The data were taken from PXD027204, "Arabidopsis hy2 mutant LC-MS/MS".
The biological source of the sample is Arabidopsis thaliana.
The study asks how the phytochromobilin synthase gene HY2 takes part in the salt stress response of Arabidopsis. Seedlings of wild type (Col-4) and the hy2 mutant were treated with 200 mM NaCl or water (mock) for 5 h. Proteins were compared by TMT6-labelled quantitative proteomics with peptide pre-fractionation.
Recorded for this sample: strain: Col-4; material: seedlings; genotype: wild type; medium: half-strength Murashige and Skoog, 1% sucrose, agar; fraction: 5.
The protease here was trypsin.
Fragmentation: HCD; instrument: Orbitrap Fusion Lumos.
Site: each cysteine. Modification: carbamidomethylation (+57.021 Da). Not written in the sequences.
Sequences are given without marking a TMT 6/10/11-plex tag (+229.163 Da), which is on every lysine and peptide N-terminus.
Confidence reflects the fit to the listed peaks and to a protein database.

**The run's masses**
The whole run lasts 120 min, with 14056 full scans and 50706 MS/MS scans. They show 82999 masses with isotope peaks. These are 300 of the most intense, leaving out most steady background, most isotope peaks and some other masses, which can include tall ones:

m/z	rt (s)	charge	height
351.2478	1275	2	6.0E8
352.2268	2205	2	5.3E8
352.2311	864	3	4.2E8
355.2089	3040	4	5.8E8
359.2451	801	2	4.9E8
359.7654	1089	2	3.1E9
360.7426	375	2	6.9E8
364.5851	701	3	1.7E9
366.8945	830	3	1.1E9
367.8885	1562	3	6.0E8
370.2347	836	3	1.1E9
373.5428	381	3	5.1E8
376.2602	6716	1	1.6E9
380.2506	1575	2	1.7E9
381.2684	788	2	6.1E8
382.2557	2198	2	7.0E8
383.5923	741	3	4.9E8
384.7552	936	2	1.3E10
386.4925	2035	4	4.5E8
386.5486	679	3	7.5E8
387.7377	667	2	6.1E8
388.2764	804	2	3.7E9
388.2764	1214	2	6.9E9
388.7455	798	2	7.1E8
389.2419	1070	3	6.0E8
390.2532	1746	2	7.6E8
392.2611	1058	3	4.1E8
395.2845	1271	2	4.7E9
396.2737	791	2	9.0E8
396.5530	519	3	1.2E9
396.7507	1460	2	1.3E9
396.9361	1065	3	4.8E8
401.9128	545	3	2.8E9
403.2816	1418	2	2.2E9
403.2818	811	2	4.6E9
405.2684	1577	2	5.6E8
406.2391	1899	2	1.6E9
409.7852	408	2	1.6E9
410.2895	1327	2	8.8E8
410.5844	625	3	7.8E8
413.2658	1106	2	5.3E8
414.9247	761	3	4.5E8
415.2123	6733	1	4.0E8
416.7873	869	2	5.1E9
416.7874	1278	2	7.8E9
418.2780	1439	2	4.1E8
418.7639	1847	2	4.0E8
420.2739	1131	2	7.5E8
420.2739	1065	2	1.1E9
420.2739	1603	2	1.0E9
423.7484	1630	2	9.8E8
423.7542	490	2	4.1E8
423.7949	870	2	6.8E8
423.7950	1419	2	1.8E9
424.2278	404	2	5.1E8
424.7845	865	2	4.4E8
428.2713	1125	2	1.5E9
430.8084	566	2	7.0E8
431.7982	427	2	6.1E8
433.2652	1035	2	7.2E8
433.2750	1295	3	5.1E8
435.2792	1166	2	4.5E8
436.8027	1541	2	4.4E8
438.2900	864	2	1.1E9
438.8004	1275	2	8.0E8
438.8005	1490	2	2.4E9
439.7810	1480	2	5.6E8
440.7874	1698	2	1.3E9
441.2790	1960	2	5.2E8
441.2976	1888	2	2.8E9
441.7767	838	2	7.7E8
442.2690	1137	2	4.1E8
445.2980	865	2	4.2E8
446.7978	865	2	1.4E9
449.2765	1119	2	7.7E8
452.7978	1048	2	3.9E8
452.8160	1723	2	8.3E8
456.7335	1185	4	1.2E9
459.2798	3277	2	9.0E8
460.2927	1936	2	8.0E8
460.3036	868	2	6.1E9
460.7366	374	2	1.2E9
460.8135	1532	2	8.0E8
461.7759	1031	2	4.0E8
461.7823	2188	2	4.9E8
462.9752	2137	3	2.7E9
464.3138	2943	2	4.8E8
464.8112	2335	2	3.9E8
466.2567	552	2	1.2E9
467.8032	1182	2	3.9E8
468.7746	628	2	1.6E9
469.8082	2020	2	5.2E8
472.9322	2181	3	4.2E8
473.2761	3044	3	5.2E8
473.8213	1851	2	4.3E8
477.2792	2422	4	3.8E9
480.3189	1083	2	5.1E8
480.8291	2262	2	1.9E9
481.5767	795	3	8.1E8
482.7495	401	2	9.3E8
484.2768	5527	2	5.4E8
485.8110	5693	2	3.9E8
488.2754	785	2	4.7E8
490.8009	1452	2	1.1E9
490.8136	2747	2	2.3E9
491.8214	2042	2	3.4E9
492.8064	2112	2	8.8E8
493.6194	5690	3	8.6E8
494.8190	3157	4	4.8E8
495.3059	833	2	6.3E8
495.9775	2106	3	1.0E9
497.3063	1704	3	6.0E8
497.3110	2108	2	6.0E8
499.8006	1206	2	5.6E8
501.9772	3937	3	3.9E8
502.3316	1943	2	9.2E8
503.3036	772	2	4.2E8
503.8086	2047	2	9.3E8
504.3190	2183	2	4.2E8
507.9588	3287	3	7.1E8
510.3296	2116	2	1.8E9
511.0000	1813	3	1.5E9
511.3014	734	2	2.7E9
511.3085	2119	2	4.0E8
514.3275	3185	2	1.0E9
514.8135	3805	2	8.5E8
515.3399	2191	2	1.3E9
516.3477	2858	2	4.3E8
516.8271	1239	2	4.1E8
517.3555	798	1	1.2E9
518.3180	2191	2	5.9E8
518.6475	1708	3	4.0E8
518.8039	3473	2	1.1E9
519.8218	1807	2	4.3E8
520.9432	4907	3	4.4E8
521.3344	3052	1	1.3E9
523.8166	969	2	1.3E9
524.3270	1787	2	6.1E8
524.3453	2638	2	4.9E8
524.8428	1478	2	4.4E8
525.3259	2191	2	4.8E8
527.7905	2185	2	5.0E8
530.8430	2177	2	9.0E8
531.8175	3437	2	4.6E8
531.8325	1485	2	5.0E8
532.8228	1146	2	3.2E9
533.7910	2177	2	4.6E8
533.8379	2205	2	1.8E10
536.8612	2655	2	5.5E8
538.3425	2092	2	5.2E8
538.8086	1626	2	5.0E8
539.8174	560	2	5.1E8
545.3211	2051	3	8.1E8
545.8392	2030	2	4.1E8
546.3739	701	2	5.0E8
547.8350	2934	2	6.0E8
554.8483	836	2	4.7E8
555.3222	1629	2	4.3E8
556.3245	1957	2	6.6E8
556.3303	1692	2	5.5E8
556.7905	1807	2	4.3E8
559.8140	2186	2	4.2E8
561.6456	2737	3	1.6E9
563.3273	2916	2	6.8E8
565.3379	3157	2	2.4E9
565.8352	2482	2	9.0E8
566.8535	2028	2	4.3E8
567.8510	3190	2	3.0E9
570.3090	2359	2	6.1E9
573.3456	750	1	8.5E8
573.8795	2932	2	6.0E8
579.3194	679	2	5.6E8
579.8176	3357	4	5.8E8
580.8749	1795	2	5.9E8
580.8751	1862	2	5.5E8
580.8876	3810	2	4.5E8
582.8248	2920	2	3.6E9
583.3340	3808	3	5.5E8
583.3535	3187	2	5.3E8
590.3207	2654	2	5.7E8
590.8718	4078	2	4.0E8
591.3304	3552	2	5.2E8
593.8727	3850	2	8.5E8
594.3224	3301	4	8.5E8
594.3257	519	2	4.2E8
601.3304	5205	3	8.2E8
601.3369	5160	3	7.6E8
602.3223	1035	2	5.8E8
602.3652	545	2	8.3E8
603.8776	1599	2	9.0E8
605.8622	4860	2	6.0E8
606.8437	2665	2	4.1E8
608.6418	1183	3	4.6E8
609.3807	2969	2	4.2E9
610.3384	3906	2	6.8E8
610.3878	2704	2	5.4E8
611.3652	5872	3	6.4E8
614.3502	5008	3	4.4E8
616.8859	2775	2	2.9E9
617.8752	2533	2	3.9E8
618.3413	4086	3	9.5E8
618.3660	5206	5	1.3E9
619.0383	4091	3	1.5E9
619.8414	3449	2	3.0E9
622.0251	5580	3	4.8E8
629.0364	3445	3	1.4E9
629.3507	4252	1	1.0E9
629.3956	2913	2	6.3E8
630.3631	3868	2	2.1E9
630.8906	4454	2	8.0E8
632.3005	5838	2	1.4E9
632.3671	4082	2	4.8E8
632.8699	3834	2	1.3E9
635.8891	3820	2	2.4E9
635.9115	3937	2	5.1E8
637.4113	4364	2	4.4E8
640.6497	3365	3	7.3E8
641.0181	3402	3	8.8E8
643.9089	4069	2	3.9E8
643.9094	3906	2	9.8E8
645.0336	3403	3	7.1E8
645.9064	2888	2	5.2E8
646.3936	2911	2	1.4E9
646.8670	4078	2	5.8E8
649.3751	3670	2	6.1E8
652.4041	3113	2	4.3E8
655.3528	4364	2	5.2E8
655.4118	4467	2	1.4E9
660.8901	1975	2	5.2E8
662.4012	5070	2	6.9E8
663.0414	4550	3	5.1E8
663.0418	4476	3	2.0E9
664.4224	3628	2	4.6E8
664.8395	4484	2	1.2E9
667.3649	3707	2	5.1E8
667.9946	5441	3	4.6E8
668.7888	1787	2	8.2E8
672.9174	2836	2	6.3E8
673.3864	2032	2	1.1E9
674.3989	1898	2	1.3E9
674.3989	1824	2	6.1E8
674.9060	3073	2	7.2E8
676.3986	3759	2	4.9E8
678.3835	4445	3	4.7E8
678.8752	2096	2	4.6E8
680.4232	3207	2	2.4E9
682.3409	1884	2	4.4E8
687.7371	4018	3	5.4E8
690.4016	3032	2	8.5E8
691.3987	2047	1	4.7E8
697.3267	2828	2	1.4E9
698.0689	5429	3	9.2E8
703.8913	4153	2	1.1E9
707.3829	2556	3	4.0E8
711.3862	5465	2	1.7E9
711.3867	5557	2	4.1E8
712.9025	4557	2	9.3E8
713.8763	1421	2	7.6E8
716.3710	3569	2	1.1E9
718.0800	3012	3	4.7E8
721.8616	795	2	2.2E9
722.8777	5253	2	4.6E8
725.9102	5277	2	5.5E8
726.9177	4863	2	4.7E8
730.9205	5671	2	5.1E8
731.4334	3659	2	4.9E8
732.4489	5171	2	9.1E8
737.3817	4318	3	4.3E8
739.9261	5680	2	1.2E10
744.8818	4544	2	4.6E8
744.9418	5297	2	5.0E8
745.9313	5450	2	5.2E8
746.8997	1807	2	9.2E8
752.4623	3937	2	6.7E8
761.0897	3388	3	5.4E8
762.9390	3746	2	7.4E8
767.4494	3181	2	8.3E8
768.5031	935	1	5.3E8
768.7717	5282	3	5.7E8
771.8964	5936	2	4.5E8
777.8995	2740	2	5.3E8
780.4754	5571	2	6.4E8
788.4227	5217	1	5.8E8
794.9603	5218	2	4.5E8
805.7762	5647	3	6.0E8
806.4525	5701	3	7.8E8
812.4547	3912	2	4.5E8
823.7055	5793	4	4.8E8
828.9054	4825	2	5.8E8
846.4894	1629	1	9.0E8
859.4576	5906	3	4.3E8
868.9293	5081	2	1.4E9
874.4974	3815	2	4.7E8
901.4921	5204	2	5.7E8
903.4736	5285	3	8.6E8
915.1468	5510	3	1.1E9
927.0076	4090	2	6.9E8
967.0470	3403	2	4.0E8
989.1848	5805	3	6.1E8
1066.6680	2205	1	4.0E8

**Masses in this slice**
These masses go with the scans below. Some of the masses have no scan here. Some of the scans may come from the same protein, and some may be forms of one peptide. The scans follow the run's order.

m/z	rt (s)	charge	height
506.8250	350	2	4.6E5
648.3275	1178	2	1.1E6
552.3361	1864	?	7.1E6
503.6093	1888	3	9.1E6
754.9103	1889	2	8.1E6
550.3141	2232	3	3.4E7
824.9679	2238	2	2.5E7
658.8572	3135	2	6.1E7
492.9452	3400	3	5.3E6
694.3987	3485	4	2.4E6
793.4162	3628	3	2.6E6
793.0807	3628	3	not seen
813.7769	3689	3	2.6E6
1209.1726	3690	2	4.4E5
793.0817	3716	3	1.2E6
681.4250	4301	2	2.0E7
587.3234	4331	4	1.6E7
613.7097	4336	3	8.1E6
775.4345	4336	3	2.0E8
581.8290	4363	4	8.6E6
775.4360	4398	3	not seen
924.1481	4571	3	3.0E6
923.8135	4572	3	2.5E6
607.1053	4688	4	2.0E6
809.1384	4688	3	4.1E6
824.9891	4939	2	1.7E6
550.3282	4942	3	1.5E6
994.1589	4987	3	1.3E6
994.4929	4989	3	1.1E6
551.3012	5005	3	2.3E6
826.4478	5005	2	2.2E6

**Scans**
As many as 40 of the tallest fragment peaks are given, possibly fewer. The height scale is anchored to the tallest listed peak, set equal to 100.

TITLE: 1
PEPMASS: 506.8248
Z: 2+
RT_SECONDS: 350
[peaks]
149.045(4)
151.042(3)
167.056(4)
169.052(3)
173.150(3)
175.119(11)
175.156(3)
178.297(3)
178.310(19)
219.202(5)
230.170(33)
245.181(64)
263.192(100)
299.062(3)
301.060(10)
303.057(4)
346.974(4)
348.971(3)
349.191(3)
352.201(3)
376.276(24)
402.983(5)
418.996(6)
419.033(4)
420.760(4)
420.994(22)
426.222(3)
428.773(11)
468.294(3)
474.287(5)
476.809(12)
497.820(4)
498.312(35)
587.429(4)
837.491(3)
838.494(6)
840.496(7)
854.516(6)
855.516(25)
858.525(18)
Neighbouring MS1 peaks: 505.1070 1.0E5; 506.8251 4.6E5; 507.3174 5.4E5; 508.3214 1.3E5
Fragment assignments: nothing assigned
Suggested sequence: unknown

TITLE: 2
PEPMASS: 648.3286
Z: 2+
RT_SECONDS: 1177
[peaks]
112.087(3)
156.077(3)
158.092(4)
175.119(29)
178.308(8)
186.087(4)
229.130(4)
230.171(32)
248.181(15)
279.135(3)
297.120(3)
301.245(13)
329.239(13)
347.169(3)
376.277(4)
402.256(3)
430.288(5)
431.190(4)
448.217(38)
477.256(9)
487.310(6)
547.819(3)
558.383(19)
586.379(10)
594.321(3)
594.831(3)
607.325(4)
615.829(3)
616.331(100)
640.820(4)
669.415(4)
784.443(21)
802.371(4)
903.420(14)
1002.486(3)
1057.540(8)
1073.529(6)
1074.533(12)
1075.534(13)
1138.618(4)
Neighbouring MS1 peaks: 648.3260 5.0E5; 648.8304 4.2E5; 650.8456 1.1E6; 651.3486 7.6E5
Fragment assignments: {"175.119": "y1 +R", "347.169": "y3 +GD", "448.217": "y4 +T", "329.239": "b1 +V", "430.288": "b2 +T", "487.310": "b3 +G", "586.379": "b4 +V", "158.092": "y1-NH3", "431.190": "y4-NH3", "802.371": "y8-CH4SO", "903.420": "y9-CH4SO", "669.415": "b5-CH4SO", "784.443": "b6-CH4SO", "1057.540": "b9-CH4SO", "301.245": "a1", "558.383": "a4", "616.331": "prec-CH4SO²⁺", "112.087": "imm(R-NH3)", "230.171": "tag ion"}
Suggested sequence: VTGVM(ox)DTGDR [very strong]

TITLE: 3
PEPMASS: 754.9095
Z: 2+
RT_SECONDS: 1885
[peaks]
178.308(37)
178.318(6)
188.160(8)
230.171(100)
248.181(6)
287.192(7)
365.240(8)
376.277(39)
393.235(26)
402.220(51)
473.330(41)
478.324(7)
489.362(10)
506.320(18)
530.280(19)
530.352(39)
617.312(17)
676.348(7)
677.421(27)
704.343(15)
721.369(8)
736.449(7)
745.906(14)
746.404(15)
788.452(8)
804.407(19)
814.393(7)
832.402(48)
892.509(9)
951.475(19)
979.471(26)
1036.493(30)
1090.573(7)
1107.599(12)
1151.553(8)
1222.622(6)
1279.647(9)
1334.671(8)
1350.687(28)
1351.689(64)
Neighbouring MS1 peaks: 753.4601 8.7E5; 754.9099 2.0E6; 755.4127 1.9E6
Fragment assignments: {"376.277": "y1 +K", "473.330": "y2 +P", "530.352": "y3 +G", "677.421": "y4 +F", "892.509": "y6 +SQ", "1107.599": "y8 +QS", "1222.622": "y9 +D", "287.192": "b1 +G", "402.220": "b2 +D", "530.280": "b3 +Q", "617.312": "b4 +S", "704.343": "b5 +S", "832.402": "b6 +Q", "979.471": "b7 +F", "1036.493": "b8 +G", "788.452": "y5-NH3", "1090.573": "y8-NH3", "814.393": "b6-H2O", "676.348": "a5", "804.407": "a6", "951.475": "a7", "745.906": "prec-H2O²⁺", "746.404": "prec-NH3²⁺", "230.171": "tag ion"}
Suggested sequence: GDQSSQFGPK [very strong]

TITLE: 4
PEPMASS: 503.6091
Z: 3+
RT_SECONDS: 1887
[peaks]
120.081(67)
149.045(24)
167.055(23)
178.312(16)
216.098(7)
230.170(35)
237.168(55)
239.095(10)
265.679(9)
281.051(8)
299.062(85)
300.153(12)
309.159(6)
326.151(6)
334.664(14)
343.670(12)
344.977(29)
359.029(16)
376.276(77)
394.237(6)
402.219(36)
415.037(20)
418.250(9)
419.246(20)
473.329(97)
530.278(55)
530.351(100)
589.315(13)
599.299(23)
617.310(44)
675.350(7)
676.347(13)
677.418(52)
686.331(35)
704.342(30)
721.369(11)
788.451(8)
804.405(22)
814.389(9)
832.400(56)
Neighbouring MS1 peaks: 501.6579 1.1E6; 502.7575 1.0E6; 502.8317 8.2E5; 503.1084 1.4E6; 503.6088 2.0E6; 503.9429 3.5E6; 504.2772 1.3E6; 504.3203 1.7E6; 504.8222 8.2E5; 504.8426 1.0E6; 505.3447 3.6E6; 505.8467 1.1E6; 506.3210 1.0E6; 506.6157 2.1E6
Same neutral mass as scan 3, at another charge and at about the same time. Shared peaks include that scan's b3, b4, b5, b6, y1, y2, y3 and y4.
Fragment assignments: {"376.276": "y1 +K", "473.329": "y2 +P", "237.168": "y2²⁺", "530.351": "y3 +G", "265.679": "y3²⁺", "677.418": "y4 +F", "402.219": "b2 +GD", "530.278": "b3 +Q", "617.310": "b4 +S", "704.342": "b5 +S", "832.400": "b6 +Q", "788.451": "y5-NH3", "599.299": "b4-H2O", "686.331": "b5-H2O", "814.389": "b6-H2O", "589.315": "a4", "676.347": "a5", "804.405": "a6", "216.098": "int(QS)", "120.081": "imm(F)", "230.170": "tag ion"}
Suggested sequence: GDQSSQFGPK [very strong]

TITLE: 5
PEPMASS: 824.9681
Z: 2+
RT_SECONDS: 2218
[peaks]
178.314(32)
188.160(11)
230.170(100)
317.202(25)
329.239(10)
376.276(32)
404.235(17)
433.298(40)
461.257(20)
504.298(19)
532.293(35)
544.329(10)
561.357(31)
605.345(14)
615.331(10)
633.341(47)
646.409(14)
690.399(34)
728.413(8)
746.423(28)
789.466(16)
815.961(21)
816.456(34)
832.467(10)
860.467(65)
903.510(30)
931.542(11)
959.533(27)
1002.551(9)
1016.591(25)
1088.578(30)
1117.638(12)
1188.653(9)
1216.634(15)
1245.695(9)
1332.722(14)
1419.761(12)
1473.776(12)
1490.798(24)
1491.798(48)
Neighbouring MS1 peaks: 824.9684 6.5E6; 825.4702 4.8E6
Fragment assignments: {"376.276": "y1 +K", "433.298": "y2 +G", "561.357": "y3 +Q", "690.399": "y4 +E", "789.466": "y5 +V", "903.510": "y6 +N", "1016.591": "y7 +L", "1117.638": "y8 +T", "1245.695": "y10 +GA", "1332.722": "y11 +S", "317.202": "b1 +S", "404.235": "b2 +S", "461.257": "b3 +G", "532.293": "b4 +A", "633.341": "b5 +T", "746.423": "b6 +L", "860.467": "b7 +N", "959.533": "b8 +V", "1088.578": "b9 +E", "1216.634": "b10 +Q", "544.329": "y3-NH3", "615.331": "b5-H2O", "728.413": "b6-H2O", "504.298": "a4", "605.345": "a5", "832.467": "a7", "931.542": "a8", "815.961": "prec-H2O²⁺", "816.456": "prec-NH3²⁺", "230.170": "tag ion"}
Suggested sequence: SSGATLNVEQGK [very strong]

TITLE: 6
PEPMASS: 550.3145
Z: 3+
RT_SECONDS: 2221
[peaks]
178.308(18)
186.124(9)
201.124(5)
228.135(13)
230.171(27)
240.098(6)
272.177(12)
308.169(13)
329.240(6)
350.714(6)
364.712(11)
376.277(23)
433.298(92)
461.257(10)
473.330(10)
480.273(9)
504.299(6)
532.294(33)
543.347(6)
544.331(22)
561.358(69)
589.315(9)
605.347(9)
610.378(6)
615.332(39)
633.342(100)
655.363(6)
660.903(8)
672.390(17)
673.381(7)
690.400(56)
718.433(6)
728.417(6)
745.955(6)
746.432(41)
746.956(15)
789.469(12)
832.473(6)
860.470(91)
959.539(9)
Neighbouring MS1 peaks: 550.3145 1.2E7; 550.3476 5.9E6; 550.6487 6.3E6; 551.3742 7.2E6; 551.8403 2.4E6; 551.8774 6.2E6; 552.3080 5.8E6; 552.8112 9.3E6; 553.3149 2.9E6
Same neutral mass as scan 5, in a different charge state and at about the same time. Shared peaks include that scan's b6, b7, b8, y1, y2, y3, y4 and y5.
Fragment assignments: {"376.277": "y1 +K", "433.298": "y2 +G", "561.358": "y3 +Q", "690.400": "y4 +E", "789.469": "y5 +V", "461.257": "b3 +SSG", "532.294": "b4 +A", "633.342": "b5 +T", "746.432": "b6 +L", "860.470": "b7 +N", "959.539": "b8 +V", "543.347": "y3-H2O", "544.331": "y3-NH3", "672.390": "y4-H2O", "615.332": "b5-H2O", "728.417": "b6-H2O", "504.299": "a4", "605.347": "a5", "718.433": "a6", "832.473": "a7", "228.135": "int(LN)", "230.171": "tag ion"}
Suggested sequence: SSGATLNVEQGK [very strong]

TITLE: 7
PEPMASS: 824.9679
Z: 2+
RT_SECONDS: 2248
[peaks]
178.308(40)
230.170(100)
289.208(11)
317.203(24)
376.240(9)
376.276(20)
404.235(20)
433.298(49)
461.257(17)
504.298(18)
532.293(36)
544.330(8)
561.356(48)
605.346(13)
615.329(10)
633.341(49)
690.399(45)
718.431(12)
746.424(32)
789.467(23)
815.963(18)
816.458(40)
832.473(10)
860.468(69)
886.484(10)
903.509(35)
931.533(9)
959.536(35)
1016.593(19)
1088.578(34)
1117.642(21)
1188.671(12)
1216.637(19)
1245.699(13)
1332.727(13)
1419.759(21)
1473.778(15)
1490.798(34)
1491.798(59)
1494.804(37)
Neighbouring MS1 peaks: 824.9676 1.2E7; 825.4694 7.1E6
The same precursor as scan 5. The peaks in common include that scan's y3, y4, y5, y6, y7, y8, y10 and y11.
Fragment assignments: {"376.276": "y1 +K", "433.298": "y2 +G", "561.356": "y3 +Q", "690.399": "y4 +E", "789.467": "y5 +V", "903.509": "y6 +N", "1016.593": "y7 +L", "1117.642": "y8 +T", "1188.671": "y9 +A", "1245.699": "y10 +G", "1332.727": "y11 +S", "317.203": "b1 +S", "404.235": "b2 +S", "461.257": "b3 +G", "532.293": "b4 +A", "633.341": "b5 +T", "746.424": "b6 +L", "860.468": "b7 +N", "959.536": "b8 +V", "1088.578": "b9 +E", "1216.637": "b10 +Q", "544.330": "y3-NH3", "886.484": "y6-NH3", "615.329": "b5-H2O", "289.208": "a1", "376.240": "a2", "504.298": "a4", "605.346": "a5", "718.431": "a6", "832.473": "a7", "815.963": "prec-H2O²⁺", "816.458": "prec-NH3²⁺", "230.170": "tag ion"}
Suggested sequence: SSGATLNVEQGK [very strong]

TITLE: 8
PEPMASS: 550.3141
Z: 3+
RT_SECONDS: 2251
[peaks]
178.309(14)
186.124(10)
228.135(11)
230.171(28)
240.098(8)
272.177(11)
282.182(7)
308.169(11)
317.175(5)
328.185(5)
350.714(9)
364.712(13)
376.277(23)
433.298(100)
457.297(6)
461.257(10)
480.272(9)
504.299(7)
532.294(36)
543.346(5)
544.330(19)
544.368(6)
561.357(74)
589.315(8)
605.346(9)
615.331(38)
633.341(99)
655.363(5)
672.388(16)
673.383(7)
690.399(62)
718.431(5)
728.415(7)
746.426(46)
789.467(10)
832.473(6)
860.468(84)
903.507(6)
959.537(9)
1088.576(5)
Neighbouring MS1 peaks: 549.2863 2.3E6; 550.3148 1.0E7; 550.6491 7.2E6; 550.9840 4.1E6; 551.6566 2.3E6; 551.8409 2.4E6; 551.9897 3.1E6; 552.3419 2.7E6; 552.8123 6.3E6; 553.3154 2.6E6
Same neutral mass as scan 7, at another charge and at about the same time. Shared peaks include scan 7's b8, b9, y1, y2, y3, y4, y5 and y6.
Fragment assignments: {"376.277": "y1 +K", "433.298": "y2 +G", "561.357": "y3 +Q", "690.399": "y4 +E", "789.467": "y5 +V", "903.507": "y6 +N", "461.257": "b3 +SSG", "532.294": "b4 +A", "633.341": "b5 +T", "746.426": "b6 +L", "860.468": "b7 +N", "959.537": "b8 +V", "1088.576": "b9 +E", "543.346": "y3-H2O", "544.330": "y3-NH3", "672.388": "y4-H2O", "615.331": "b5-H2O", "728.415": "b6-H2O", "504.299": "a4", "605.346": "a5", "718.431": "a6", "832.473": "a7", "228.135": "int(LN)", "230.171": "tag ion"}
Suggested sequence: SSGATLNVEQGK [very strong]

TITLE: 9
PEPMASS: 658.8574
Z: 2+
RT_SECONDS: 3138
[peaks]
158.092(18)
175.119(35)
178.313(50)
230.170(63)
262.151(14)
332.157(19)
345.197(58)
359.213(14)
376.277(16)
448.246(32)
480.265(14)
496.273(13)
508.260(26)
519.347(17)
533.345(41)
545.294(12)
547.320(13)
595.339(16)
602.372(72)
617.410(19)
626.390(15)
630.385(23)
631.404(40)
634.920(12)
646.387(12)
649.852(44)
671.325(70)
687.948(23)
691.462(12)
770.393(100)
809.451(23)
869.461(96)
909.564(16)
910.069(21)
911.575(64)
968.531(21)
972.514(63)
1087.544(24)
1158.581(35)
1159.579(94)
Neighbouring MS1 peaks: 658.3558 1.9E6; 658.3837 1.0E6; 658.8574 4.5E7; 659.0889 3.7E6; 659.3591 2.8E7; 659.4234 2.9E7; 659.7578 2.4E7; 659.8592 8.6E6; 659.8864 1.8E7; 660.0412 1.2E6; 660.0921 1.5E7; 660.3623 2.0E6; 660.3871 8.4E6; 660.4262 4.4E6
Fragment assignments: {"175.119": "y1 +R", "262.151": "y2 +S", "547.320": "y5 +VVS", "646.387": "y6 +V", "809.451": "y7 +Y", "972.514": "y8 +Y", "345.197": "b1 +D", "508.260": "b2 +Y", "671.325": "b3 +Y", "770.393": "b4 +V", "869.461": "b5 +V", "968.531": "b6 +V", "158.092": "y1-NH3", "332.157": "y3-NH3", "480.265": "a2", "649.852": "prec-H2O²⁺", "230.170": "tag ion"}
Suggested sequence: DYYVVVSSR [very strong]

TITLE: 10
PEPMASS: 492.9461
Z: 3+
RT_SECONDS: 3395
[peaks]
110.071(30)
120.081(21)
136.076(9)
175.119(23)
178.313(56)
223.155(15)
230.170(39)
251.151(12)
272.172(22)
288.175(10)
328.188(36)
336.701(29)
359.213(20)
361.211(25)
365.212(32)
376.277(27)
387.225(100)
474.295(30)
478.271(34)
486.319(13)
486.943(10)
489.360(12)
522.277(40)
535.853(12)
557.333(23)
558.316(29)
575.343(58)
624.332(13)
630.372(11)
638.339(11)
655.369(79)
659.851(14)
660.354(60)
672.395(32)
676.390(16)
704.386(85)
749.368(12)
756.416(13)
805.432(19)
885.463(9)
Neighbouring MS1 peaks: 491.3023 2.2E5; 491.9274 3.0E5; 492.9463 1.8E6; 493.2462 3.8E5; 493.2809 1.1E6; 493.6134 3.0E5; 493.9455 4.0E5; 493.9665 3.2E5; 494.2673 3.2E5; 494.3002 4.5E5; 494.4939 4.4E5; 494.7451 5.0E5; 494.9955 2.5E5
Fragment assignments: {"175.119": "y1 +R", "272.172": "y2 +P", "288.175": "y4²⁺ +FR", "672.395": "y5 +P", "336.701": "y5²⁺", "387.225": "y6²⁺ +T", "361.211": "b1 +M", "474.295": "b2 +L", "575.343": "b3 +T", "704.386": "b4 +E", "805.432": "b5 +T", "558.316": "y4-NH3", "655.369": "y5-NH3", "328.188": "y5-NH3²⁺", "756.416": "y6-NH3", "885.463": "y7-NH3", "557.333": "b3-H2O", "676.390": "a4", "486.943": "prec-H2O³⁺", "120.081": "imm(F)", "230.170": "tag ion"}
Suggested sequence: MLTETPFRPR [very strong]

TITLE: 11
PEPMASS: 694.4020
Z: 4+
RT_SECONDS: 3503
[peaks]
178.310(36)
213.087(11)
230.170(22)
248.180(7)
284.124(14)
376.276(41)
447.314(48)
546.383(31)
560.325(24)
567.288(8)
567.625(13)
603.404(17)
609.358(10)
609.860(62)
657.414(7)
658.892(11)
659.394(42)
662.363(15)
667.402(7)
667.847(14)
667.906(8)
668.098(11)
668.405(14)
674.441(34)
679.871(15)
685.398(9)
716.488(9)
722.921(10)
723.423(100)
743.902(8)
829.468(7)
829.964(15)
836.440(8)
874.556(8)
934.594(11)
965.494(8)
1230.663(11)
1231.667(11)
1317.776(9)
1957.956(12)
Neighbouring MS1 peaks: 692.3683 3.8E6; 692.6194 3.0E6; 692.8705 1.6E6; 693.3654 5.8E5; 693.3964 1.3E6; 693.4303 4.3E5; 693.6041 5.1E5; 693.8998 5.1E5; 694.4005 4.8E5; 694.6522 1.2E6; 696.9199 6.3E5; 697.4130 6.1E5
Fragment assignments: {"376.276": "y1 +K", "447.314": "y2 +A", "546.383": "y3 +V", "674.441": "y4 +Q", "874.556": "y6 +SI", "560.325": "b7²⁺", "609.860": "b8²⁺ +V", "1317.776": "b9 +V", "659.394": "b9²⁺", "723.423": "b10²⁺ +Q", "829.468": "b12²⁺ +PD", "657.414": "y4-NH3", "213.087": "int(PD)", "284.124": "int(PDA)", "230.170": "tag ion"}
Suggested sequence: KDTTGSAVVQPDAATSIQVAK [very strong]

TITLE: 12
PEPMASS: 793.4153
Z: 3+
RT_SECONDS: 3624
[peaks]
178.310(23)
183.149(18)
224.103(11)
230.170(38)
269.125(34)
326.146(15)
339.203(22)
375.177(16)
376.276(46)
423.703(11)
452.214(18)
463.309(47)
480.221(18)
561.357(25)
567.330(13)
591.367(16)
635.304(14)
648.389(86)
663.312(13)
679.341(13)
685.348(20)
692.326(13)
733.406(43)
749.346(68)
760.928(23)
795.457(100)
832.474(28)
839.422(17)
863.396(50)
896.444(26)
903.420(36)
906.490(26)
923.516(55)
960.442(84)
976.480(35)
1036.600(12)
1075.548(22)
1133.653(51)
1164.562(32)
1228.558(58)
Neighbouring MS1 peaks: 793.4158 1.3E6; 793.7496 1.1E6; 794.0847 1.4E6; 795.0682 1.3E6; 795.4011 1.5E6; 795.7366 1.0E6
Fragment assignments: {"376.276": "y1 +K", "561.357": "y3 +GQ", "733.406": "y5 +GD", "832.474": "y6 +V", "863.396": "b6", "976.480": "b7 +I", "1075.548": "b8 +V", "230.170": "tag ion"}
Suggested sequence: SNDTSEIVNN(deam)GAIVGDGQK selected as M+1 [moderate] / SNDTSEIVN(deam)NGAIVGDGQK selected as M+1 [very weak]

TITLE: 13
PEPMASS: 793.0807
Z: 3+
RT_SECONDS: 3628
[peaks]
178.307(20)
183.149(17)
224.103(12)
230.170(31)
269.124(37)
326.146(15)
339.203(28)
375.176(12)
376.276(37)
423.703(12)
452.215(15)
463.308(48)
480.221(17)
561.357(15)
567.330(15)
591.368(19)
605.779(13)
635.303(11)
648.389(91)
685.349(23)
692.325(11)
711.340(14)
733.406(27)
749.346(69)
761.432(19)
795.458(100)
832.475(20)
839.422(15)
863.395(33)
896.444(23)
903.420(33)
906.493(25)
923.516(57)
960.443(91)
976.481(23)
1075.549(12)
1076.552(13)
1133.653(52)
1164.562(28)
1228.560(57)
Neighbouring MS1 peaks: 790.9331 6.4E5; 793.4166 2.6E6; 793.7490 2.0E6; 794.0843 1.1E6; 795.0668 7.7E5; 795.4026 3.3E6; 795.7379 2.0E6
Fragment assignments: {"376.276": "y1 +K", "561.357": "y3 +GQ", "733.406": "y5 +GD", "832.475": "y6 +V", "863.395": "b6", "976.481": "b7 +I", "1075.549": "b8 +V", "230.170": "tag ion", "1076.552": "b8 M+1"}
Suggested sequence: SNDTSEIVNN(deam)GAIVGDGQK [moderate] / SNDTSEIVN(deam)NGAIVGDGQK [very weak]

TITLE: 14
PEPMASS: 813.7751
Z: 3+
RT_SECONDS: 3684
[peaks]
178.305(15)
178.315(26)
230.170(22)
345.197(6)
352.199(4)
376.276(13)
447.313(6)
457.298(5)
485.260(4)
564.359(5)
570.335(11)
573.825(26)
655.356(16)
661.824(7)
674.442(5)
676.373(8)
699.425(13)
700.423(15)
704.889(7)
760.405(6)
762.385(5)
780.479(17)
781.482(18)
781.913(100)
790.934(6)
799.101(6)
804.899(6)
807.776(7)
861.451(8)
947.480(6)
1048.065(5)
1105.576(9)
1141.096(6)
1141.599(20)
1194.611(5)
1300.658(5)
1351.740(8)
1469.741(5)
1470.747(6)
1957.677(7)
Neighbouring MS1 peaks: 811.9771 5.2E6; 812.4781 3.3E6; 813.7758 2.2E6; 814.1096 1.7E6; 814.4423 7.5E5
Fragment assignments: nothing assigned
Suggested sequence: no confident match

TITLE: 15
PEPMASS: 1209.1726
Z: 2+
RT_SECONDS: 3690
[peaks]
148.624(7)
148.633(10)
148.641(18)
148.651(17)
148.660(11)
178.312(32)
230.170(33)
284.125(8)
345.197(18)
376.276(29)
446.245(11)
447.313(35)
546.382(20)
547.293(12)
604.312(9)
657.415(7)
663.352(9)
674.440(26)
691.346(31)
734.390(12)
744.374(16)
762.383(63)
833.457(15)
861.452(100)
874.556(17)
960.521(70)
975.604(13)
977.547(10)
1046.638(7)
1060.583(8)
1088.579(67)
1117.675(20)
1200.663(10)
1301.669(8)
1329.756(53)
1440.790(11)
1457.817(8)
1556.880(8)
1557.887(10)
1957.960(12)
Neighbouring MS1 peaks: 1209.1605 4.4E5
Compared with scan 11, this peptide measures about 357.25 Da lighter. The peaks in common include scan 11's y1, y2, y3, y4 and y6. Shifted by that mass: that scan's b9 to 960.521 (b8 here).
Fragment assignments: {"376.276": "y1 +K", "447.313": "y2 +A", "546.382": "y3 +V", "674.440": "y4 +Q", "874.556": "y6 +SI", "975.604": "y7 +T", "1046.638": "y8 +A", "1117.675": "y9 +A", "1329.756": "y11 +PD", "1457.817": "y12 +Q", "1556.880": "y13 +V", "345.197": "b1 +D", "446.245": "b2 +T", "547.293": "b3 +T", "604.312": "b4 +G", "691.346": "b5 +S", "762.383": "b6 +A", "861.452": "b7 +V", "960.521": "b8 +V", "1088.579": "b9 +Q", "657.415": "y4-NH3", "1440.790": "y12-NH3", "977.547": "y18-H2O²⁺", "744.374": "b6-H2O", "663.352": "a5", "734.390": "a6", "833.457": "a7", "1060.583": "a9", "1200.663": "prec-NH3²⁺", "284.125": "int(PDA)", "230.170": "tag ion", "1557.887": "y13 M+1"}
Suggested sequence: DTTGSAVVQPDAATSIQVAK [very strong]

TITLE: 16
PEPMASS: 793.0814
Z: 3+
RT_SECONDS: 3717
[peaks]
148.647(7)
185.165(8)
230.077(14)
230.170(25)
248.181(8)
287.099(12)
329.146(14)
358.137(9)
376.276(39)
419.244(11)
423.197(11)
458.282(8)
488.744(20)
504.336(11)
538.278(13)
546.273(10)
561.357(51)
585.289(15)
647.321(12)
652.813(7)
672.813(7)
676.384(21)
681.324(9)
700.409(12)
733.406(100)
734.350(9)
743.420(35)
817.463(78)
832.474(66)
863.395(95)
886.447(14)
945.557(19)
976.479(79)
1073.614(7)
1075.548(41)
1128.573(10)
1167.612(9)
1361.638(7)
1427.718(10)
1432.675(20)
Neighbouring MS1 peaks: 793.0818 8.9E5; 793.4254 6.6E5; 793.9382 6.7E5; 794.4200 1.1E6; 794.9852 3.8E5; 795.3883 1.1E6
Fragment assignments: {"376.276": "y1 +K", "504.336": "y2 +Q", "561.357": "y3 +G", "676.384": "y4 +D", "733.406": "y5 +G", "832.474": "y6 +V", "945.557": "y7 +I", "1073.614": "y9 +GA", "546.273": "b3 +SND", "647.321": "b4 +T", "734.350": "b5 +S", "863.395": "b6 +E", "976.479": "b7 +I", "1075.548": "b8 +V", "1361.638": "b11 +NN(deam)G", "1432.675": "b12 +A", "230.077": "int(ND)", "287.099": "int(NN(deam)G)", "329.146": "int(VNN(deam))", "358.137": "int(NN(deam)GA)", "230.170": "tag ion"}
Suggested sequence: SNDTSEIVNN(deam)GAIVGDGQK [strong] / SNDTSEIVN(deam)NGAIVGDGQK [very weak]

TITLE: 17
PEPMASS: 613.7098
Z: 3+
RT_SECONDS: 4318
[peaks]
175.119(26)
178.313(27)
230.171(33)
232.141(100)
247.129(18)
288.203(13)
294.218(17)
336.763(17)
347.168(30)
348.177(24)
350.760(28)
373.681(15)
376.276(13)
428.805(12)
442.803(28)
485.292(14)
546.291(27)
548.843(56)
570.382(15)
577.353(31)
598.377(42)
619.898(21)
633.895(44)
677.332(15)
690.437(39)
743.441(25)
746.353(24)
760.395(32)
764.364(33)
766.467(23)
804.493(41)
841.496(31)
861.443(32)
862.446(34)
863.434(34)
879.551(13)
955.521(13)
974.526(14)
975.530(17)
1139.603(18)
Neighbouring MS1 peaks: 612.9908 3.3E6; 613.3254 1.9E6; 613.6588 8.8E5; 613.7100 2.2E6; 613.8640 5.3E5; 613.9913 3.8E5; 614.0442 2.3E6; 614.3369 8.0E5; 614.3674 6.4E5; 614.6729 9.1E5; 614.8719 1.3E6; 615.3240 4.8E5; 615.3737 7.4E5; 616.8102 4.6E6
Fragment assignments: {"175.119": "y1 +R", "232.141": "y2 +G", "347.168": "y3 +N(deam)", "743.441": "y7", "955.521": "y9 +PD", "1139.603": "y11 +PS", "294.218": "b1²⁺ +K", "350.760": "b2²⁺ +L", "442.803": "b4²⁺ +PS", "548.843": "b6²⁺ +PD", "577.353": "b7²⁺ +G", "633.895": "b8²⁺ +I", "690.437": "b9²⁺ +L", "804.493": "b11²⁺ +IN(deam)", "230.171": "tag ion"}
Suggested sequence: KLPSPDGILIN(deam)GR [very strong]

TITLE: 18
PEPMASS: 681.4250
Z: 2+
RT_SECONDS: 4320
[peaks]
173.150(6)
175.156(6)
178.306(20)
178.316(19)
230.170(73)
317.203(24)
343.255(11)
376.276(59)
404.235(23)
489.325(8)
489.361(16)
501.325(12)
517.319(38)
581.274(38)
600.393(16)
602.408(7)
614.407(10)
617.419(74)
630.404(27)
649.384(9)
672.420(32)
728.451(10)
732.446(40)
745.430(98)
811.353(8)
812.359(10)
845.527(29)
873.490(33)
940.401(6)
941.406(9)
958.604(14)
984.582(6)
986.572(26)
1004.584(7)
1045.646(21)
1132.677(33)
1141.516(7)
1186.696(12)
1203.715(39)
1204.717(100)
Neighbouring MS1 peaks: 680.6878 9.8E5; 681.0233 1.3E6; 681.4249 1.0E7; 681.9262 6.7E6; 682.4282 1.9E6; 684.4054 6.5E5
Fragment assignments: {"376.276": "y1 +K", "489.361": "y2 +I", "617.419": "y3 +Q", "732.446": "y4 +D", "845.527": "y5 +L", "1045.646": "y7 +SL", "317.203": "b1 +S", "404.235": "b2 +S", "517.319": "b3 +L", "630.404": "b4 +L", "745.430": "b5 +D", "873.490": "b6 +Q", "986.572": "b7 +I", "600.393": "y3-NH3", "489.325": "a3", "602.408": "a4", "672.420": "prec-H2O²⁺", "230.170": "tag ion"}
Suggested sequence: SSLLDQIK [very strong]

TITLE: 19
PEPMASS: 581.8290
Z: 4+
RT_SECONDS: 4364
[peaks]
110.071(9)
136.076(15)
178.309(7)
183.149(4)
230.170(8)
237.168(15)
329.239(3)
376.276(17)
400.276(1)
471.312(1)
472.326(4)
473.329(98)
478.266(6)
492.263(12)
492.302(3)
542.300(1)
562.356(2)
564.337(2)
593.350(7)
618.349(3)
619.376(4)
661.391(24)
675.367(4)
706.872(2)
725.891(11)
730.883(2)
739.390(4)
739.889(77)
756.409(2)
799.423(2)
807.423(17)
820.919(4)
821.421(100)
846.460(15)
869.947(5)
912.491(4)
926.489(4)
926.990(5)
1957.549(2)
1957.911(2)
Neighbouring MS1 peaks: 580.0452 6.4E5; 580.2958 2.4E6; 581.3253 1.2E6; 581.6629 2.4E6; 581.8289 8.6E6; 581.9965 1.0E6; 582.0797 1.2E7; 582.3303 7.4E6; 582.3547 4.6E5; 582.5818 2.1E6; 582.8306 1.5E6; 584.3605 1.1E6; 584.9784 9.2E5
Fragment assignments: {"376.276": "y1 +K", "473.329": "y2 +P", "237.168": "y2²⁺", "329.239": "b1 +V", "492.302": "b2 +Y", "593.350": "b3 +T", "675.367": "b10²⁺", "739.889": "b11²⁺ +E", "821.421": "b12²⁺ +Y", "869.947": "b13²⁺ +P", "926.489": "b14²⁺ +I", "730.883": "b11-H2O²⁺", "136.076": "imm(Y)", "230.170": "tag ion", "926.990": "b14²⁺ M+1"}
Suggested sequence: VYTPSTSLRDEYPIPK [very strong]

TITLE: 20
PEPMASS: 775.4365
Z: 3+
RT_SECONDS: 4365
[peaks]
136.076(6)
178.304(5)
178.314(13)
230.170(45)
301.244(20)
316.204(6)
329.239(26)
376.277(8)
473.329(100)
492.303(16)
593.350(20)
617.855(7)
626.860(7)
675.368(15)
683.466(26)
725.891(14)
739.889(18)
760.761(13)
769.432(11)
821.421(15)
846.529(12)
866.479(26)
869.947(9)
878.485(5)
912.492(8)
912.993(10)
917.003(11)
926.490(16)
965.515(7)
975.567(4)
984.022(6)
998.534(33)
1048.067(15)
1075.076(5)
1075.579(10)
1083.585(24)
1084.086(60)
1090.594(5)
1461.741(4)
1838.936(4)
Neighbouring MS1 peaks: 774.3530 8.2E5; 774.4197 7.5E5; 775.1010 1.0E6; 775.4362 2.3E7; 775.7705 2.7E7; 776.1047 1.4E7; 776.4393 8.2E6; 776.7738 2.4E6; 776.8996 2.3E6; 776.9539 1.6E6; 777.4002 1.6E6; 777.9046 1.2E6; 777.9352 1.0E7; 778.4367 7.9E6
The same neutral mass as scan 19, at another charge and at about the same time. The peaks in common include scan 19's b3, b10²⁺, b11²⁺, b12²⁺, b13²⁺, b14²⁺, y1 and y2.
Fragment assignments: {"376.277": "y1 +K", "473.329": "y2 +P", "683.466": "y4 +PI", "846.529": "y5 +Y", "975.567": "y6 +E", "1090.594": "y7 +D", "866.479": "y13²⁺", "917.003": "y14²⁺ +T", "998.534": "y15²⁺ +Y", "329.239": "b1 +V", "492.303": "b2 +Y", "593.350": "b3 +T", "878.485": "b6 +PST", "965.515": "b7 +S", "617.855": "b9²⁺ +LR", "675.368": "b10²⁺ +D", "739.889": "b11²⁺ +E", "821.421": "b12²⁺ +Y", "869.947": "b13²⁺ +P", "926.490": "b14²⁺ +I", "1461.741": "b11-NH3", "301.244": "a1", "769.432": "prec-H2O³⁺", "136.076": "imm(Y)", "230.170": "tag ion"}
Suggested sequence: VYTPSTSLRDEYPIPK [very strong]

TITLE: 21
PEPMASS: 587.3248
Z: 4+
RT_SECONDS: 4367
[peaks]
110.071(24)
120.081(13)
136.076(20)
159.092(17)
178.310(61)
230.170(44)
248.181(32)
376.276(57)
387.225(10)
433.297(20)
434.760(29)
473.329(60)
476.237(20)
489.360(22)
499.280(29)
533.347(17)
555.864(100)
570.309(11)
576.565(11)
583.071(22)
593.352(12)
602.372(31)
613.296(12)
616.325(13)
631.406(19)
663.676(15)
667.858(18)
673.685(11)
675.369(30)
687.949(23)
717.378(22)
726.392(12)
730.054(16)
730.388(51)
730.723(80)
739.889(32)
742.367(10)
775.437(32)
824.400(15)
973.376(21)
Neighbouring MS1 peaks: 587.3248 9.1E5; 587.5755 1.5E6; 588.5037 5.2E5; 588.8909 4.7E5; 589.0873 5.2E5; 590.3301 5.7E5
Fragment assignments: nothing assigned
Suggested sequence: unidentified

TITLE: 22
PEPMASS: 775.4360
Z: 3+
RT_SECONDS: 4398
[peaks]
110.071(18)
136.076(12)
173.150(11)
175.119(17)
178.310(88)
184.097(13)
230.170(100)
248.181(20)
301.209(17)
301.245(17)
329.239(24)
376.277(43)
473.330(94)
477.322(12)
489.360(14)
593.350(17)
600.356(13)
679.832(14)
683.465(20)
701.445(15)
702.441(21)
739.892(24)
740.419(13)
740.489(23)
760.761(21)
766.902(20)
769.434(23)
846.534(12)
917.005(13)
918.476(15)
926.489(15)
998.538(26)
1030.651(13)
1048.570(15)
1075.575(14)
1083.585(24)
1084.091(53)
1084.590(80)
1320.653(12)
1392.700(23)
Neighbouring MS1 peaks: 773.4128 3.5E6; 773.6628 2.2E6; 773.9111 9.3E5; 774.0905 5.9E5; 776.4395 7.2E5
Same neutral mass as scan 19, at another charge. Shared peaks include that scan's b1, b3, b11²⁺, b14²⁺, y1 and y2.
Fragment assignments: {"376.277": "y1 +K", "473.330": "y2 +P", "683.465": "y4 +PI", "846.534": "y5 +Y", "917.005": "y14²⁺", "998.538": "y15²⁺ +Y", "329.239": "b1 +V", "593.350": "b3 +YT", "739.892": "b11²⁺", "926.489": "b14²⁺ +YPI", "301.245": "a1", "769.434": "prec-H2O³⁺", "136.076": "imm(Y)", "230.170": "tag ion"}
Suggested sequence: VYTPSTSLRDEYPIPK [strong]

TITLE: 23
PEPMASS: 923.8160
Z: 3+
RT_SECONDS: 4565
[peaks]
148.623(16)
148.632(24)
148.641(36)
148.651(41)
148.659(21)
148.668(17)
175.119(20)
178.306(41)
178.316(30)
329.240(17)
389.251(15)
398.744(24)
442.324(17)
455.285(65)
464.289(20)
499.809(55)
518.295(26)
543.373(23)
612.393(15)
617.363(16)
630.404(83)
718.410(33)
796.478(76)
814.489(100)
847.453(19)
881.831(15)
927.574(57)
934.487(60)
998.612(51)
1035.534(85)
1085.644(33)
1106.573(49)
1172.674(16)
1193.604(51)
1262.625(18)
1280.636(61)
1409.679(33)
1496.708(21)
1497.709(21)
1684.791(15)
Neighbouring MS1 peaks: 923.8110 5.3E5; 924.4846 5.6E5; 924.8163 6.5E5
Fragment assignments: {"175.119": "y1 +R", "389.251": "y3 +TL", "518.295": "y4 +E", "617.363": "y5 +V", "718.410": "y6 +T", "847.453": "y7 +E", "934.487": "y8 +S", "1035.534": "y9 +T", "1106.573": "y10 +A", "1193.604": "y11 +S", "1280.636": "y12 +S", "1409.679": "y13 +E", "1496.708": "y14 +S", "1684.791": "y16 +ST", "329.240": "b1 +V", "442.324": "b2 +L", "543.373": "b3 +T", "630.404": "b4 +S", "814.489": "b6 +PS", "927.574": "b7 +I", "998.612": "b8 +A", "1085.644": "b9 +S", "1172.674": "b10 +S", "1262.625": "y12-H2O", "612.393": "b4-H2O", "796.478": "b6-H2O", "1497.709": "y14 M+1"}
Suggested sequence: VLTSPSIASSTSESSATSETVETLR [very strong]

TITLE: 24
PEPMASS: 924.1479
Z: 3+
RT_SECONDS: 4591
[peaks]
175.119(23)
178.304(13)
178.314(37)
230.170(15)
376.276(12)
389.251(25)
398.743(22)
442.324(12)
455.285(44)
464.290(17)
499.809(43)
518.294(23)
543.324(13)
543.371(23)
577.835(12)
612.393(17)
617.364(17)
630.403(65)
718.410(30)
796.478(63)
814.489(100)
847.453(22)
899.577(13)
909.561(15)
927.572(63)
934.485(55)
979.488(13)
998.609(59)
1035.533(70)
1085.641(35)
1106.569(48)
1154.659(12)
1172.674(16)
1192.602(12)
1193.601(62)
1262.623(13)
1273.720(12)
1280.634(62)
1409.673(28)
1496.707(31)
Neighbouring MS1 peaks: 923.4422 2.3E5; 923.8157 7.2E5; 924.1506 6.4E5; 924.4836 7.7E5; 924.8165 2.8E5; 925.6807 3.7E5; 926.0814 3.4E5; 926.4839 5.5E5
Fragment assignments: {"175.119": "y1 +R", "389.251": "y3 +TL", "518.294": "y4 +E", "617.364": "y5 +V", "718.410": "y6 +T", "847.453": "y7 +E", "934.485": "y8 +S", "1035.533": "y9 +T", "1106.569": "y10 +A", "1193.601": "y11 +S", "1280.634": "y12 +S", "1409.673": "y13 +E", "1496.707": "y14 +S", "442.324": "b2 +VL", "543.371": "b3 +T", "630.403": "b4 +S", "814.489": "b6 +PS", "927.572": "b7 +I", "998.609": "b8 +A", "1085.641": "b9 +S", "1172.674": "b10 +S", "1273.720": "b11 +T", "1262.623": "y12-H2O", "612.393": "b4-H2O", "796.478": "b6-H2O", "909.561": "b7-H2O", "1154.659": "b10-H2O", "899.577": "a7", "230.170": "tag ion"}
Suggested sequence: VLTSPSIASSTSESSATSETVETLR selected as M+1 [very strong]

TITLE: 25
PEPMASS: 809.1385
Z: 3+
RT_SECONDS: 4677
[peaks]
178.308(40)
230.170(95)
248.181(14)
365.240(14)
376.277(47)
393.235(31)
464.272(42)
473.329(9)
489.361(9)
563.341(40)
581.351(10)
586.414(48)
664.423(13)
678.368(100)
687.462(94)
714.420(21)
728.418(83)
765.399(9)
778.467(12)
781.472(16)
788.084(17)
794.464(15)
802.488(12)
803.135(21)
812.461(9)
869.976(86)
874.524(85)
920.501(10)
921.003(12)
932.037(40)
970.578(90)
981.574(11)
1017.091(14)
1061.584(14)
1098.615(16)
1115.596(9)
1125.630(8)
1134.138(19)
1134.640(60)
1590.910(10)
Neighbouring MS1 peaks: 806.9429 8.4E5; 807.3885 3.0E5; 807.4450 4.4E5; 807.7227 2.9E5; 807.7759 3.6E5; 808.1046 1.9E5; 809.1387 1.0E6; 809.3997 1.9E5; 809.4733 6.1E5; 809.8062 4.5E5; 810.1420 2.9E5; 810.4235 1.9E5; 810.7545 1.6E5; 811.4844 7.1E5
Fragment assignments: {"376.277": "y1 +K", "489.361": "y2 +L", "586.414": "y3 +P", "687.462": "y4 +T", "802.488": "y5 +D", "970.578": "y7 +PA", "664.423": "y8²⁺ +K", "781.472": "y10²⁺ +SF", "874.524": "y12²⁺ +SV", "932.037": "y13²⁺ +N(deam)", "981.574": "y14²⁺ +V", "1017.091": "y15²⁺ +A", "393.235": "b1 +Y", "464.272": "b2 +A", "563.341": "b3 +V", "678.368": "b4 +N(deam)", "765.399": "b5 +S", "728.418": "b9²⁺", "812.461": "b11²⁺ +PA", "869.976": "b12²⁺ +D", "920.501": "b13²⁺ +T", "365.240": "a1", "803.135": "prec-H2O³⁺", "230.170": "tag ion", "921.003": "b13²⁺ M+1"}
Suggested sequence: YAVN(deam)SVSFKPADTPLK [very strong]

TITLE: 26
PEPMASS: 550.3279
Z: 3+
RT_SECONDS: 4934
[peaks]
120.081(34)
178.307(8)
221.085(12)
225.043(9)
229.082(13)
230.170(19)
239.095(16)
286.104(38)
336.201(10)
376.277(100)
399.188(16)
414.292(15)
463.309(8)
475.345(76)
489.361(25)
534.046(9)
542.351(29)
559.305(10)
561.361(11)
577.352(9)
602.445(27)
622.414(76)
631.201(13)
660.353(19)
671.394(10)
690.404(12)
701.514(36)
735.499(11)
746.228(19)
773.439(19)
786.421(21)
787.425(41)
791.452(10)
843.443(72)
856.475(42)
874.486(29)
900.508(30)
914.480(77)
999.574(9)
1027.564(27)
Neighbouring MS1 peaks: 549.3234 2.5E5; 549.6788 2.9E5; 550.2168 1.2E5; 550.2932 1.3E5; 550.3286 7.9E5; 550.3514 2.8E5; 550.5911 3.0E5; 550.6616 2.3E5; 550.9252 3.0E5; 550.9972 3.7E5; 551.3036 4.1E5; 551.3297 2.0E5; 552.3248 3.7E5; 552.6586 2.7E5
Fragment assignments: {"376.277": "y1 +K", "475.345": "y2 +V", "622.414": "y3 +F", "735.499": "y4 +L", "414.292": "b2 +LA", "542.351": "b3 +Q", "671.394": "b4 +E", "843.443": "b6 +GD", "914.480": "b7 +A", "1027.564": "b8 +L", "999.574": "a8", "120.081": "imm(F)", "230.170": "tag ion"}
Suggested sequence: LAQEGDALFVK [very strong]

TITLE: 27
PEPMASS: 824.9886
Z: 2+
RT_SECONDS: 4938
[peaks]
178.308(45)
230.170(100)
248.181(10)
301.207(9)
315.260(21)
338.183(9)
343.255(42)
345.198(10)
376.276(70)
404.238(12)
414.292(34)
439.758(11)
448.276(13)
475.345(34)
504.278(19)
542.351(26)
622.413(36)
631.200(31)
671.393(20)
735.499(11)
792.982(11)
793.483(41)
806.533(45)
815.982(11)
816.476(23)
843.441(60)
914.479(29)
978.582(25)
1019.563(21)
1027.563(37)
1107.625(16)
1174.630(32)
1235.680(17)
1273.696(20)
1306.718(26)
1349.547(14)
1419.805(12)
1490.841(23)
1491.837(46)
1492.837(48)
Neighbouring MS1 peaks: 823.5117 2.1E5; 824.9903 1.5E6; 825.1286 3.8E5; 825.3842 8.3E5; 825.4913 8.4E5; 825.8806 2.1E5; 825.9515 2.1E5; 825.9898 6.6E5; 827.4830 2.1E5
The same neutral mass as scan 26, at another charge and at about the same time. The peaks in common include that scan's b4, b6, b7, b8, y1, y2, y3 and y4.
Fragment assignments: {"376.276": "y1 +K", "475.345": "y2 +V", "622.413": "y3 +F", "735.499": "y4 +L", "806.533": "y5 +A", "978.582": "y7 +GD", "1107.625": "y8 +E", "1235.680": "y9 +Q", "1306.718": "y10 +A", "343.255": "b1 +L", "414.292": "b2 +A", "542.351": "b3 +Q", "671.393": "b4 +E", "843.441": "b6 +GD", "914.479": "b7 +A", "1027.563": "b8 +L", "1174.630": "b9 +F", "1273.696": "b10 +V", "315.260": "a1", "815.982": "prec-H2O²⁺", "816.476": "prec-NH3²⁺", "230.170": "tag ion"}
Suggested sequence: LAQEGDALFVK [very strong]

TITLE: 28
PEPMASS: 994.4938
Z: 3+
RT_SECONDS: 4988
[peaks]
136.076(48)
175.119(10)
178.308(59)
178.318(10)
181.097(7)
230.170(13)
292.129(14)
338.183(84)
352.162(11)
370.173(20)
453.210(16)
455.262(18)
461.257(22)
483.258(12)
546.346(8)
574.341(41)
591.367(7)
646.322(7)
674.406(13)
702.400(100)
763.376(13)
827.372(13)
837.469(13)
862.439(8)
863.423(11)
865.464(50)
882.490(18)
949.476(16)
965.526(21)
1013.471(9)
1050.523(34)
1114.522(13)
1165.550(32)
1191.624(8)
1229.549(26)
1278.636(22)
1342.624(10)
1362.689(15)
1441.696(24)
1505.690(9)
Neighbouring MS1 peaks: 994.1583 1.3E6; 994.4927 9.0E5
Fragment assignments: {"175.119": "y1 +R", "338.183": "y2 +Y", "453.210": "y3 +D", "827.372": "y6 +M(ox)QV", "1013.471": "y8 +SV", "1114.522": "y9 +T", "1229.549": "y10 +D", "1342.624": "y11 +L", "1505.690": "y12 +Y", "461.257": "b3 +SGS", "574.341": "b4 +I", "702.400": "b5 +Q", "865.464": "b6 +Y", "1191.624": "b9 +QPT", "1362.689": "b12 +GGG", "763.376": "y6-CH4SO", "862.439": "y7-CH4SO", "949.476": "y8-CH4SO", "1050.523": "y9-CH4SO", "1165.550": "y10-CH4SO", "1278.636": "y11-CH4SO", "1441.696": "y12-CH4SO", "546.346": "a4", "674.406": "a5", "837.469": "a6", "292.129": "int(QY)", "370.173": "int(PTGGG)", "483.258": "int(PTGGGI)", "136.076": "imm(Y)", "230.170": "tag ion"}
Suggested sequence: SGSIQYQPTGGGIYLDTSVM(ox)QVDYR selected as M+1 [very strong]

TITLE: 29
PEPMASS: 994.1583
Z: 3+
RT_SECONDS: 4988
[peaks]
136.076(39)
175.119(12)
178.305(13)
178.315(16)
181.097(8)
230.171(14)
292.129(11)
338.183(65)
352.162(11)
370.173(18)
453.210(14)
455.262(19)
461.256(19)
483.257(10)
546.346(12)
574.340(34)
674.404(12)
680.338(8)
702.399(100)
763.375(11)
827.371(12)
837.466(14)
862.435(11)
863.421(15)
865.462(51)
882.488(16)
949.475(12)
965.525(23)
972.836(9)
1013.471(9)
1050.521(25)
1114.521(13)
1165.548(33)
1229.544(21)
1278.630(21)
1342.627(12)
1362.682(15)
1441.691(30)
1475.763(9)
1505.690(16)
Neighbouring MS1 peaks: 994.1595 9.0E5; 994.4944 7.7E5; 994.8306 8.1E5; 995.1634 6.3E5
Fragment assignments: {"175.119": "y1 +R", "338.183": "y2 +Y", "453.210": "y3 +D", "680.338": "y5 +QV", "827.371": "y6 +M(ox)", "1013.471": "y8 +SV", "1114.521": "y9 +T", "1229.544": "y10 +D", "1342.627": "y11 +L", "1505.690": "y12 +Y", "461.256": "b3 +SGS", "574.340": "b4 +I", "702.399": "b5 +Q", "865.462": "b6 +Y", "1362.682": "b12", "1475.763": "b13 +I", "763.375": "y6-CH4SO", "949.475": "y8-CH4SO", "1050.521": "y9-CH4SO", "1165.548": "y10-CH4SO", "1278.630": "y11-CH4SO", "1441.691": "y12-CH4SO", "546.346": "a4", "674.404": "a5", "837.466": "a6", "292.129": "int(QY)", "370.173": "int(PTGGG)", "483.257": "int(PTGGGI)", "136.076": "imm(Y)", "230.171": "tag ion"}
Suggested sequence: SGSIQYQPTGGGIYLDTSVM(ox)QVDYR [very strong]

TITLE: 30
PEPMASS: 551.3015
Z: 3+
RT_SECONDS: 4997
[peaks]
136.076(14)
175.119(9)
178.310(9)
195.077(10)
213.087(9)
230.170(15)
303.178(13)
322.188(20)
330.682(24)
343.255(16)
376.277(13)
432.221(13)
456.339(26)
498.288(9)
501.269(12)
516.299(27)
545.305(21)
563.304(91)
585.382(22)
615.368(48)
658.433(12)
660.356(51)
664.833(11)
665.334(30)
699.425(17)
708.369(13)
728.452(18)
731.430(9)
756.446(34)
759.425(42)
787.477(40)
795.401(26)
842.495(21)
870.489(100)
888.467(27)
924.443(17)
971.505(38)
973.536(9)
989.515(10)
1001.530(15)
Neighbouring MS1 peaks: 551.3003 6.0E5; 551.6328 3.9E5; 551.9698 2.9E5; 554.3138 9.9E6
Fragment assignments: {"175.119": "y1 +R", "303.178": "y2 +Q", "432.221": "y3 +E", "545.305": "y4 +L", "708.369": "y5 +Y", "795.401": "y6 +S", "924.443": "y7 +E", "516.299": "b3 +QAS", "615.368": "b4 +V", "728.452": "b5 +L", "498.288": "b3-H2O", "136.076": "imm(Y)", "230.170": "tag ion"}
Suggested sequence: QASVLESYLEQR [very strong]

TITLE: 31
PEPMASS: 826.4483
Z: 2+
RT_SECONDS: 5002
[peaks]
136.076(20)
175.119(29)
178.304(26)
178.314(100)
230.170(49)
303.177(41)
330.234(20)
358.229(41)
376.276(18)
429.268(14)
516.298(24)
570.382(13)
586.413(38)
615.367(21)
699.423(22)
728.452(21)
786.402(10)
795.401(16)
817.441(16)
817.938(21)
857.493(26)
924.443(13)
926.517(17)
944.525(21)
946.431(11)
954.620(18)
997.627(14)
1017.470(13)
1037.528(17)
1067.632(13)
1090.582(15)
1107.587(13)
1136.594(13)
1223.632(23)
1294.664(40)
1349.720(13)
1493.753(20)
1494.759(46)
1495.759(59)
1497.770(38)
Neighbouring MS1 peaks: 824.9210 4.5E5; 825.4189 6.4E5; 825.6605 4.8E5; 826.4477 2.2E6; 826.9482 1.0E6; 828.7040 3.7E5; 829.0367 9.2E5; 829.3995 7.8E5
Same neutral mass as scan 30, at another charge and at about the same time. Recurring here: that scan's b3, b4, b5, y1, y2, y6 and y7.
Fragment assignments: {"175.119": "y1 +R", "303.177": "y2 +Q", "795.401": "y6", "924.443": "y7 +E", "1037.528": "y8 +L", "1136.594": "y9 +V", "1223.632": "y10 +S", "1294.664": "y11 +A", "358.229": "b1 +Q", "429.268": "b2 +A", "516.298": "b3 +S", "615.367": "b4 +V", "728.452": "b5 +L", "857.493": "b6 +E", "944.525": "b7 +S", "1107.587": "b8 +Y", "1349.720": "b10 +LE", "926.517": "b7-H2O", "330.234": "a1", "817.441": "prec-H2O²⁺", "817.938": "prec-NH3²⁺", "136.076": "imm(Y)", "230.170": "tag ion"}
Suggested sequence: QASVLESYLEQR [very strong]
Looks chimeric with: GLGLEPTGIPIK, charge 2, m/z 827.02; its peaks: y1 376.276, b4 570.382, y3 586.413, b5 699.423, y7 954.620, b9 1067.632

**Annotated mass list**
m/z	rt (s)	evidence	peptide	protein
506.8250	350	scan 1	unassigned	-
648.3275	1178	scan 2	VTGVM(ox)DTGDR	MEBL
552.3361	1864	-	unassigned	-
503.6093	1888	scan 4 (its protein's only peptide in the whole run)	GDQSSQFGPK	FUC1 (rests on one peptide)
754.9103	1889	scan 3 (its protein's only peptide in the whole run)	GDQSSQFGPK	FUC1 (rests on one peptide)
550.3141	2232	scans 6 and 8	SSGATLNVEQGK	hypothetical protein (A0A178WJJ9)
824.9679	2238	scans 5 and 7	SSGATLNVEQGK	hypothetical protein (A0A178WJJ9)
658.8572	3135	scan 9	DYYVVVSSR	hypothetical protein (A0A178WJJ9)
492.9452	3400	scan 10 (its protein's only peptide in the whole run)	MLTETPFRPR	COX VIIa-like protein (A0A5S9XUR7) (rests on one peptide)
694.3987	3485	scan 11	KDTTGSAVVQPDAATSIQVAK	MEBL
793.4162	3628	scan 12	SNDTSEIVNN(deam)GAIVGDGQK selected as M+1 (uncertain)	MEBL
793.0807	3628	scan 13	SNDTSEIVNN(deam)GAIVGDGQK (uncertain)	MEBL
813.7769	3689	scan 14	unassigned	-
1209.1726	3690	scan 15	DTTGSAVVQPDAATSIQVAK	MEBL
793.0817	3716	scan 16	SNDTSEIVNN(deam)GAIVGDGQK (site uncertain)	MEBL
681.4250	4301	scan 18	SSLLDQIK	TSA1
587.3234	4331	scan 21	unassigned	-
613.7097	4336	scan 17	KLPSPDGILIN(deam)GR	a variant or close relative of hypothetical protein (A0A178WJJ9)
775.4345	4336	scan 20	VYTPSTSLRDEYPIPK	hypothetical protein (A0A178WJJ9)
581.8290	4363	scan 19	VYTPSTSLRDEYPIPK	hypothetical protein (A0A178WJJ9)
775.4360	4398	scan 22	VYTPSTSLRDEYPIPK	hypothetical protein (A0A178WJJ9)
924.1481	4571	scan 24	VLTSPSIASSTSESSATSETVETLR selected as M+1	TSA1
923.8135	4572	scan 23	VLTSPSIASSTSESSATSETVETLR	TSA1
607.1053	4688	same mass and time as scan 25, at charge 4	YAVN(deam)SVSFKPADTPLK	hypothetical protein (A0A178WJJ9)
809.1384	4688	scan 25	YAVN(deam)SVSFKPADTPLK	hypothetical protein (A0A178WJJ9)
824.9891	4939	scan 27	LAQEGDALFVK	TSA1
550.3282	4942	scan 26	LAQEGDALFVK	TSA1
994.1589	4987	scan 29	SGSIQYQPTGGGIYLDTSVM(ox)QVDYR	hypothetical protein (A0A178WJJ9)
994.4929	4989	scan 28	SGSIQYQPTGGGIYLDTSVM(ox)QVDYR selected as M+1	hypothetical protein (A0A178WJJ9)
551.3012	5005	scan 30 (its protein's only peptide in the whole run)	QASVLESYLEQR	NERD domain-containing protein (A0A5S9WS47) (rests on one peptide)
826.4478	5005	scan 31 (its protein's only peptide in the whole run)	QASVLESYLEQR	NERD domain-containing protein (A0A5S9WS47) (rests on one peptide)

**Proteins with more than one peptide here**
- Scans 2, 11, 12, 13, 15 and 16: 4 peptides of Membrane protein of ER body-like protein (MEBL, Q8LPT3). These scans cover residues 368-407 and 495-504 of its 761 residues.
- Scans 5, 6, 7, 8, 9, 17, 19, 20, 22, 25, 28 and 29: 6 peptides of hypothetical protein (AXX17_At1g70610, A0A178WJJ9) or of its close relatives.
- Scans 18, 23, 24, 26 and 27: 3 peptides of TSK-associating protein 1 (TSA1, F4ICX9). These scans cover residues 102-109, 555-579 and 671-681 of its 759 residues.